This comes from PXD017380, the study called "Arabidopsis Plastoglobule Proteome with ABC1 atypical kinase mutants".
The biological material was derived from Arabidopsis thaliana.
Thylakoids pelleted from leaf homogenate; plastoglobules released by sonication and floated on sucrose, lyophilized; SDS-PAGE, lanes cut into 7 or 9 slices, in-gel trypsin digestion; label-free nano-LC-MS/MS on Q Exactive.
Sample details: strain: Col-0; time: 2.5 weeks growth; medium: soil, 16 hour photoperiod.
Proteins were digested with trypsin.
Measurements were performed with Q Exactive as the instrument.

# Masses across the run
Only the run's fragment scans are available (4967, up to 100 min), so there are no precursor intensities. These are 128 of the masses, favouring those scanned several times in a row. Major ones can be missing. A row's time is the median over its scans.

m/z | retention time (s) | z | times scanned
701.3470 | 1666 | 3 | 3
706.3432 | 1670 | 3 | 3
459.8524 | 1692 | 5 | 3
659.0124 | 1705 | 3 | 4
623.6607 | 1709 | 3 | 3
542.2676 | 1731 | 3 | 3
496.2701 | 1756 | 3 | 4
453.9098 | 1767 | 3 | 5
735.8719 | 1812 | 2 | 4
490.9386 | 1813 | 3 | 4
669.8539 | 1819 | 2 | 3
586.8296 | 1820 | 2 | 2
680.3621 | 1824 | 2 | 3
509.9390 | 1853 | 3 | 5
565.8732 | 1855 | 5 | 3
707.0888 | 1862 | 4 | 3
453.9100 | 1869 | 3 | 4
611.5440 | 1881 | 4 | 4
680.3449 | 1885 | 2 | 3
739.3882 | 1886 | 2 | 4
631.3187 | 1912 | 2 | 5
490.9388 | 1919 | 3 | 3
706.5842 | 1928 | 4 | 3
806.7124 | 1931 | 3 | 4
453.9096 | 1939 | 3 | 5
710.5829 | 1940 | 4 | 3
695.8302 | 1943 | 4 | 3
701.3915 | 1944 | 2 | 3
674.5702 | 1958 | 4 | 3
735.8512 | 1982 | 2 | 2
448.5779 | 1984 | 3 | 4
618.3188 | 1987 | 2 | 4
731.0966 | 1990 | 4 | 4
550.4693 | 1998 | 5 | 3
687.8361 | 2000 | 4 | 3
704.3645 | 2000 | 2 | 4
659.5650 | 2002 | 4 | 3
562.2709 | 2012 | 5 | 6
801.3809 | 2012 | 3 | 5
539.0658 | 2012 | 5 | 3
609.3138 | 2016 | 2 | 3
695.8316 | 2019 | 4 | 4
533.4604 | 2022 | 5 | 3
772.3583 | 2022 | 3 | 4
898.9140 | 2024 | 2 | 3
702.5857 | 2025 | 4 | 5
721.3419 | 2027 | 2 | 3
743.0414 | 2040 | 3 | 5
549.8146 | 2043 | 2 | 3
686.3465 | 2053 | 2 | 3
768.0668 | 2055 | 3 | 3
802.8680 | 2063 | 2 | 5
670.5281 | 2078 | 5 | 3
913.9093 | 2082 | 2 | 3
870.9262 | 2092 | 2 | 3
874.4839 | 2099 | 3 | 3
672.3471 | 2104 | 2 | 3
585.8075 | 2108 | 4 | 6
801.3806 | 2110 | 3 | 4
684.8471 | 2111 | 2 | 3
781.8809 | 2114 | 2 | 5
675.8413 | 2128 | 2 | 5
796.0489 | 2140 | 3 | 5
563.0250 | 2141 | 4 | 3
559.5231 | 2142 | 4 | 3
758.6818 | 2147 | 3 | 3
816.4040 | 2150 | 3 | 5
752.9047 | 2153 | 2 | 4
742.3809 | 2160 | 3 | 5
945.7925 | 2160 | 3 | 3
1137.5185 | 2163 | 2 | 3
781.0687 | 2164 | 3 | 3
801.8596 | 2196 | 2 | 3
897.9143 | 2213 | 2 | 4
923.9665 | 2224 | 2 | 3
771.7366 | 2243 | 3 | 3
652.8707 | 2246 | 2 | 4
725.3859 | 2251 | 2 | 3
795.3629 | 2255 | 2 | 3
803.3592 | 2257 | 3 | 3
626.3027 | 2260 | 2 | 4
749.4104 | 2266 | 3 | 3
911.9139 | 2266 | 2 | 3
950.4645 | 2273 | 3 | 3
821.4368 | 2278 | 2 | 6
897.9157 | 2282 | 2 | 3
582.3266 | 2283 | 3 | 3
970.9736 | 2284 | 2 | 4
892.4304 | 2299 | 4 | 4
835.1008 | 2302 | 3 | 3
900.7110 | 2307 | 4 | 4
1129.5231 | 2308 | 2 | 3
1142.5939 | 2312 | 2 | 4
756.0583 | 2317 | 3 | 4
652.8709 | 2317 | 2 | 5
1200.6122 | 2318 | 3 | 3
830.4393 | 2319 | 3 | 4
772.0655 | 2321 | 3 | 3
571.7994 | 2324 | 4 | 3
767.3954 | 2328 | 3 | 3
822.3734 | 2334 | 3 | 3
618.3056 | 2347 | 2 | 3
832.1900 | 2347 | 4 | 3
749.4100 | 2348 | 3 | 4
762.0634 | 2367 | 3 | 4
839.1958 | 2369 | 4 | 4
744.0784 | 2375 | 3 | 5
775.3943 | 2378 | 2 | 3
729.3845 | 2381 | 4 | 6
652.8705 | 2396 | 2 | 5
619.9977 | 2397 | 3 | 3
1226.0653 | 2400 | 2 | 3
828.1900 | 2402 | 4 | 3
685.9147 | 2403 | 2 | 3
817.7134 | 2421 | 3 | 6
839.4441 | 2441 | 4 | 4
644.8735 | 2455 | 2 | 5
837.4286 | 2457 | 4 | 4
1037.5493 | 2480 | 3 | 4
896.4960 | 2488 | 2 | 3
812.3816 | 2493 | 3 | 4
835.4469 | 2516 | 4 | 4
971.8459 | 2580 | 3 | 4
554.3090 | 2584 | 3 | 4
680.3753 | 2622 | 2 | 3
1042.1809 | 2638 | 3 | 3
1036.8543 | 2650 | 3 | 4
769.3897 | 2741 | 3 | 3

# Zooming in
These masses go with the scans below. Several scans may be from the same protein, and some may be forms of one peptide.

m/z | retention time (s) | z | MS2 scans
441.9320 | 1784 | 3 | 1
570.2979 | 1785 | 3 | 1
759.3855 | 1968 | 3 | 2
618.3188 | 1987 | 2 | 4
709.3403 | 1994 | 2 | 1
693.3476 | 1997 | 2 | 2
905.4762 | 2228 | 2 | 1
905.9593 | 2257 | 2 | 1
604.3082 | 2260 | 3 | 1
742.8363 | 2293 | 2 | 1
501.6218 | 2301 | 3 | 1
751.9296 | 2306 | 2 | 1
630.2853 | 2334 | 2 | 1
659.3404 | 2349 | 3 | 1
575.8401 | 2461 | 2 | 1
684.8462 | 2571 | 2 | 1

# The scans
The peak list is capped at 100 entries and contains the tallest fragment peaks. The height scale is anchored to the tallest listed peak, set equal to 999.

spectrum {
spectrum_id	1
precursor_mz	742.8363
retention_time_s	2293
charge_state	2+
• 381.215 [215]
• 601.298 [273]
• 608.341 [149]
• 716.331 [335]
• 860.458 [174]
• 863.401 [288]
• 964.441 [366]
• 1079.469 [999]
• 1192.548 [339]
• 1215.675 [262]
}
First choice: EYIDTFDGYSFK
Conf.: 0.99
Runners-up: none found
Source protein: PsbP domain-containing protein 1, chloroplastic (PPD1, O23403)
Fragment matches: 381.215 is y3 | 601.298 is y5 | 716.331 is y6 | 863.401 is y7 | 964.441 is y8 | 1079.469 is y9 | 1192.548 is y10

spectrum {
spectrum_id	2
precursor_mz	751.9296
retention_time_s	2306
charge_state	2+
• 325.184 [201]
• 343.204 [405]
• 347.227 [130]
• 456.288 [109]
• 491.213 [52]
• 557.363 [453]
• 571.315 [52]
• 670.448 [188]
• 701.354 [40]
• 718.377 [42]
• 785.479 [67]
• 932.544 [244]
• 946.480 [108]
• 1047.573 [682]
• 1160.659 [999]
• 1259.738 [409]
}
First choice: DKVIDFDLPITVK
Conf.: 0.99
Runners-up: none found
Source protein: Elongation factor P (EF-P) family protein (At3g08740, A0A654F590)
Fragment matches: 325.184 is b3-H2O | 343.204 is b3 | 347.227 is y3 | 456.288 is b4 | 491.213 is internal IDFD | 557.363 is y5 | 571.315 is b5 | 670.448 is y6 | 701.354 is b6-NH3 | 718.377 is b6 | 785.479 is y7 | 932.544 is y8 | 946.480 is b8 | 1047.573 is y9 | 1160.659 is y10 | 1259.738 is y11

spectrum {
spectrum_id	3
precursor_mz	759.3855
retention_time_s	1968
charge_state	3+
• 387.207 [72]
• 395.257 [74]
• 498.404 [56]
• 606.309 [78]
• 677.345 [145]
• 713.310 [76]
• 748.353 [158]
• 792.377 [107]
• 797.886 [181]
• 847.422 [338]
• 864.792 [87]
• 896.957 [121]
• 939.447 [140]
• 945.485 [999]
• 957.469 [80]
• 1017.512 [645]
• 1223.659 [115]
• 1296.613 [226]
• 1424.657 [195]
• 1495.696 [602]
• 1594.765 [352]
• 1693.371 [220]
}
First choice: LEGSPVVVAQNDKFDASMVNR
Conf.: 0.99
Runners-up: none found
Source protein: Uncharacterized protein T32M21_40 (T32M21_40, Q9LZ81)
Fragment matches: 606.309 is y5 | 677.345 is y6 | 748.353 is y13 2+ | 792.377 is y7 | 797.886 is y14 2+ | 847.422 is y15 2+ | 896.957 is y16 2+ | 939.447 is y8 | 945.485 is y17 2+ | 1017.512 is y19 2+ | 1296.613 is y11 | 1424.657 is y12 | 1495.696 is y13 | 1594.765 is y14

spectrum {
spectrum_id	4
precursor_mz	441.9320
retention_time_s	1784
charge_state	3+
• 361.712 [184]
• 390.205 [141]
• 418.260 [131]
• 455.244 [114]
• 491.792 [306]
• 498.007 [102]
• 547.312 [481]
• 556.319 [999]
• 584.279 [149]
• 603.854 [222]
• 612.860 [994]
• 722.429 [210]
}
First choice: VLEFLHVK(cam)PGK
Conf.: 0.40
Runners-up: VLEFLH(cam)VKPGK, 0.30
The peaks do not settle the modification site.
Source protein: Elongation factor P (EF-P) family protein (At3g08740, A0A654F590), if the peptide is right
Fragment matches, taking the likeliest candidate: 361.712 is y6 2+ | 418.260 is y7 2+ | 491.792 is y8 2+ | 547.312 is y9-H2O 2+ | 556.319 is y9 2+ | 603.854 is y10-H2O 2+ | 612.860 is y10 2+ | 722.429 is y6

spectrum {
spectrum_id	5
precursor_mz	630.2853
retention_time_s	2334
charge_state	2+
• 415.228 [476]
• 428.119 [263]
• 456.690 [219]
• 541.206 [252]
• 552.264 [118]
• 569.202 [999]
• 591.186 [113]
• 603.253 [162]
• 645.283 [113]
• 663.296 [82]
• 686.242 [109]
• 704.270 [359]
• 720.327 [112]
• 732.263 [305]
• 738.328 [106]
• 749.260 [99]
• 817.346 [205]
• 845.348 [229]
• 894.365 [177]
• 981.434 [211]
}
First choice: no peptide assigned

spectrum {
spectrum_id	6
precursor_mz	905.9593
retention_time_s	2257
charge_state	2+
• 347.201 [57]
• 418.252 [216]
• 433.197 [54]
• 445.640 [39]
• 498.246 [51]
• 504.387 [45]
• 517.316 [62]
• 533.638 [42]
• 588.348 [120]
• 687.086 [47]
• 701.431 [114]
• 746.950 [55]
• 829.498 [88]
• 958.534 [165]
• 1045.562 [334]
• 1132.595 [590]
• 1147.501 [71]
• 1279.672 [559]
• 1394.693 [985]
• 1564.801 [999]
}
First choice: VM(ox)GLDFSSEQLAVAATR
Conf.: 0.99
Runners-up: none found
Source protein: 2-phytyl-1,4-beta-naphthoquinone methyltransferase, chloroplastic (MENG, Q3ED65)
Fragment matches: 347.201 is y3 | 517.316 is y5 | 588.348 is y6 | 701.431 is y7 | 829.498 is y8 | 958.534 is y9 | 1045.562 is y10 | 1132.595 is y11 | 1279.672 is y12 | 1394.693 is y13 | 1564.801 is y15

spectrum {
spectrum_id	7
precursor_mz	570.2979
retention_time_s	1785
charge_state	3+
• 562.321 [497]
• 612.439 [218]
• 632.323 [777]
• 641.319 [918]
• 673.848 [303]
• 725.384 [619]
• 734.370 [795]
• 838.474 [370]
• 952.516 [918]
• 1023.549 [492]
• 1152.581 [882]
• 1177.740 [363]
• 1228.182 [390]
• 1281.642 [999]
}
First choice: AGISVEEANIYK(cam)ETK
Conf.: 0.55
Runners-up: AGISVEEANIYKE(cam)TK, 0.10; AGISVEEANIYKETK(cam), 0.05
The peaks do not settle the modification site.
Source protein: Elongation factor P (EF-P) family protein (At3g08740, A0A654F590), if the peptide is right
Fragment matches, taking the likeliest candidate: 562.321 is y4 | 632.323 is y10-H2O 2+ | 641.319 is y10 2+ | 725.384 is y5 | 734.370 is y12 2+ | 838.474 is y6 | 952.516 is y7 | 1023.549 is y8 | 1152.581 is y9 | 1281.642 is y10

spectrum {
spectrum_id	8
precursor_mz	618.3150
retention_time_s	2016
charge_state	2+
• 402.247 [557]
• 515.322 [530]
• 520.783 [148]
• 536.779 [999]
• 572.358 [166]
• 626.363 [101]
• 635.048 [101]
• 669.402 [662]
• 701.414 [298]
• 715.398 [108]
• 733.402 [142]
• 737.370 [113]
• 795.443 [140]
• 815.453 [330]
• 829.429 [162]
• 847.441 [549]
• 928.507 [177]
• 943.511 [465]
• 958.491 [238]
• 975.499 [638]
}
First choice: YPQNW(diox)IQVR
Conf.: 0.85
Runners-up: none found
Source protein: PsbP domain-containing protein 1, chloroplastic (PPD1, O23403)
Fragment matches: 402.247 is y3 | 515.322 is y4 | 536.779 is y8 2+ | 733.402 is y5 | 847.441 is y6 | 975.499 is y7

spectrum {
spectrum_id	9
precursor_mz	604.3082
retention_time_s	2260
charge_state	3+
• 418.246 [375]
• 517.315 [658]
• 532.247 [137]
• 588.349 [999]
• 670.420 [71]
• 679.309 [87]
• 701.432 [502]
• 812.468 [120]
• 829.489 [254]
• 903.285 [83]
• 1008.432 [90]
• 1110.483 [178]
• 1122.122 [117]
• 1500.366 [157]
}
The same neutral mass as scan 6, in a different charge state and at about the same time. Shared peaks include scan 6's y5, y6, y7 and y8.
First choice: VM(ox)GLDFSSEQLAVAATR
Conf.: 0.90
Runners-up: none found
Source protein: 2-phytyl-1,4-beta-naphthoquinone methyltransferase, chloroplastic (MENG, Q3ED65)
Fragment matches: 418.246 is y4 | 517.315 is y5 | 532.247 is b5 | 588.349 is y6 | 679.309 is b6 | 701.432 is y7 | 812.468 is y8-NH3 | 829.489 is y8 | 1110.483 is b10

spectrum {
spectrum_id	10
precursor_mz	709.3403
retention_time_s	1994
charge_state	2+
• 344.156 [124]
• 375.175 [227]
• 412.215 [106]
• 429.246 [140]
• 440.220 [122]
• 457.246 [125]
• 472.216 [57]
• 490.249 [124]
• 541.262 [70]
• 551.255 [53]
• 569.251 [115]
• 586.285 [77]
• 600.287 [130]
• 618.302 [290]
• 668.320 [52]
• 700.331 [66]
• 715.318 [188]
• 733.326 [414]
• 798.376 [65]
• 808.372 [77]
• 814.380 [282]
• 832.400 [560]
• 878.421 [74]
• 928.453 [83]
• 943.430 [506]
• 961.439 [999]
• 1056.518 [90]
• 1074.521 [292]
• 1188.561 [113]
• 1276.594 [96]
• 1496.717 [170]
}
First choice: AGTNIEVDGAPW(diox)R
Conf.: 0.85
Runners-up: none found
Source protein: Elongation factor P (EF-P) family protein (At3g08740, A0A654F590)
Fragment matches: 344.156 is b4 | 429.246 is a5 | 440.220 is b5-NH3 | 457.246 is b5 | 472.216 is y8-H2O 2+ | 490.249 is y3 | 569.251 is b6-NH3 | 586.285 is b6 | 618.302 is y5 | 668.320 is b7-NH3 | 700.331 is prec-H2O 2+ | 715.318 is y6-H2O | 733.326 is y6 | 814.380 is y7-H2O | 832.400 is y7 | 928.453 is b10 | 943.430 is y8-H2O | 961.439 is y8 | 1056.518 is y9-H2O | 1074.521 is y9 | 1188.561 is y10

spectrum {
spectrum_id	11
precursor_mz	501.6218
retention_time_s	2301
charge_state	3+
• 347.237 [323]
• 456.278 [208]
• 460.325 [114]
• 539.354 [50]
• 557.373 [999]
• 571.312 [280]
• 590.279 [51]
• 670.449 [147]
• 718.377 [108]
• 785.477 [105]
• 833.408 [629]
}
The same neutral mass as scan 2, at another charge and at about the same time. The peaks in common include that scan's b4, b5, b6, y5, y6 and y7.
First choice: DKVIDFDLPITVK
Conf.: 0.90
Runners-up: none found
Source protein: Elongation factor P (EF-P) family protein (At3g08740, A0A654F590)
Fragment matches: 456.278 is b4 | 539.354 is y5-H2O | 557.373 is y5 | 571.312 is b5 | 670.449 is y6 | 718.377 is b6 | 785.477 is y7 | 833.408 is b7

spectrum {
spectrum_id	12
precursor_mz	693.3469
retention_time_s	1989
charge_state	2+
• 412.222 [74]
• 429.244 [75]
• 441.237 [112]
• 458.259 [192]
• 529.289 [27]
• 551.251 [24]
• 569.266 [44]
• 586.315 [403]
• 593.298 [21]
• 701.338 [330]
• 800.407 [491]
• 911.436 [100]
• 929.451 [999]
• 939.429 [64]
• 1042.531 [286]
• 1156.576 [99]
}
Against scan 10, the neutral mass is about 31.99 Da lighter. Moved by the same mass: scan 10's y5 to 586.315, y6 to 701.338, y7 to 800.407, y8 to 929.451, y9 to 1042.531.
First choice: AGTNIEVDGAPWR
Conf.: 0.99
Runners-up: none found
Source protein: Elongation factor P (EF-P) family protein (At3g08740, A0A654F590)
Fragment matches: 529.289 is y4 | 586.315 is y5 | 701.338 is y6 | 800.407 is y7 | 911.436 is y8-H2O | 929.451 is y8 | 1042.531 is y9 | 1156.576 is y10

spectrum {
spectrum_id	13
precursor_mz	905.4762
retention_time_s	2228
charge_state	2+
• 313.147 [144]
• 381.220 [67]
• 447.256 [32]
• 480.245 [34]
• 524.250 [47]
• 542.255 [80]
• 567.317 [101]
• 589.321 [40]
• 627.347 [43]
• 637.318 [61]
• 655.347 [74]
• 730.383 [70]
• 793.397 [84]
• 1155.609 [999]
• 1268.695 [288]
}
First choice: PNTTQLPNTLYSVSFK
Conf.: 0.90
Runners-up: none found
Source protein: Uncharacterized protein (At5g62140, A0A654GDA3)
Fragment matches: 313.147 is b3 | 381.220 is y3 | 524.250 is b5-H2O | 542.255 is b5 | 567.317 is y5 | 627.347 is a6 | 655.347 is b6 | 730.383 is y6 | 1155.609 is y10 | 1268.695 is y11

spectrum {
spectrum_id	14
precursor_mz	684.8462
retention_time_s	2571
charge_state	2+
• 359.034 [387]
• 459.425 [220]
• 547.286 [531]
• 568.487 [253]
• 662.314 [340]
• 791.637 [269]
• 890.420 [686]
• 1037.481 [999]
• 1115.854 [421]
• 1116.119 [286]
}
First choice: ALFFDLDGISDR
Conf.: 0.90
Runners-up: none found
Source protein: Thiosulfate/3-mercaptopyruvate sulfurtransferase 1, mitochondrial (STR1, O64530)
Fragment matches: 547.286 is y5 | 662.314 is y6 | 890.420 is y8 | 1037.481 is y9

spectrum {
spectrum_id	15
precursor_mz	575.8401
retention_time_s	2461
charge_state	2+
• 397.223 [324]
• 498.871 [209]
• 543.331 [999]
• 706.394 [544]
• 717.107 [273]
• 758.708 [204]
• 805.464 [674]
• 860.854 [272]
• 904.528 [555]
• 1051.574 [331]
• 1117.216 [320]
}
First choice: VFVVYPWLK
Conf.: 0.99
Runners-up: none found
Source protein: Protein CHLORORESPIRATORY REDUCTION 6, chloroplastic (CRR6, O82258)
Fragment matches: 397.223 is internal PWL | 543.331 is y4 | 706.394 is y5 | 805.464 is y6 | 904.528 is y7

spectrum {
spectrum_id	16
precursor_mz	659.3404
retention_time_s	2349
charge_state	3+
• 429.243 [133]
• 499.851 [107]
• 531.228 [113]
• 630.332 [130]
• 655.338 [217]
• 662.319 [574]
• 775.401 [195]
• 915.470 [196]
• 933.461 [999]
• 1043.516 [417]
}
First choice: IDISPEIFQGTINQESGK
Conf.: 0.90
Runners-up: none found
Source protein: Uncharacterized protein (At5g62140, A0A654GDA3)
Fragment matches: 429.243 is b4 | 655.338 is b6 | 662.319 is y6 | 775.401 is y7 | 915.470 is b8 | 933.461 is y9 | 1043.516 is y10-H2O

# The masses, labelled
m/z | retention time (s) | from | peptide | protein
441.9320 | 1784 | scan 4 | VLEFLHVK(cam)PGK (only a guess) | Elongation factor P (EF-P) family protein (A0A654F590), if the peptide is right
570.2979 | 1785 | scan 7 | AGISVEEANIYK(cam)ETK (uncertain) | Elongation factor P (EF-P) family protein (A0A654F590), if the peptide is right
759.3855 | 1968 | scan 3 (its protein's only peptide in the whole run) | LEGSPVVVAQNDKFDASMVNR | Uncharacterized protein T32M21_40 (Q9LZ81) (rests on one peptide)
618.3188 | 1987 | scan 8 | YPQNW(diox)IQVR | PPD1
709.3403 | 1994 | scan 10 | AGTNIEVDGAPW(diox)R | Elongation factor P (EF-P) family protein (A0A654F590)
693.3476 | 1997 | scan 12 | AGTNIEVDGAPWR | Elongation factor P (EF-P) family protein (A0A654F590)
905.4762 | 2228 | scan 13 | PNTTQLPNTLYSVSFK | Uncharacterized protein (A0A654GDA3)
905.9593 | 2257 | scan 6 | VM(ox)GLDFSSEQLAVAATR | MENG
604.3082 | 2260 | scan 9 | VM(ox)GLDFSSEQLAVAATR | MENG
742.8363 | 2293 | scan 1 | EYIDTFDGYSFK | PPD1
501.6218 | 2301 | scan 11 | DKVIDFDLPITVK | Elongation factor P (EF-P) family protein (A0A654F590)
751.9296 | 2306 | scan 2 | DKVIDFDLPITVK | Elongation factor P (EF-P) family protein (A0A654F590)
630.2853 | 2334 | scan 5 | unassigned | -
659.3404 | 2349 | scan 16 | IDISPEIFQGTINQESGK | Uncharacterized protein (A0A654GDA3)
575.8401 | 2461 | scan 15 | VFVVYPWLK | CRR6
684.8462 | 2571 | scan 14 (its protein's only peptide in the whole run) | ALFFDLDGISDR | STR1 (rests on one peptide)

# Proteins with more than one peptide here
- Scans 1 and 8: 2 peptides of PsbP domain-containing protein 1, chloroplastic (PPD1, O23403). These scans cover residues 111-131 of its 287 residues.
- Scans 2, 10, 11 and 12: 2 peptides of Elongation factor P (EF-P) family protein (At3g08740, A0A654F590). These scans cover residues 60-72 and 169-181 of its 236 residues. Scans 4 and 7 may belong here too.
- Scans 13 and 16: 2 peptides of Uncharacterized protein (At5g62140, A0A654GDA3). These scans cover residues 42-57 and 131-148 of its 241 residues.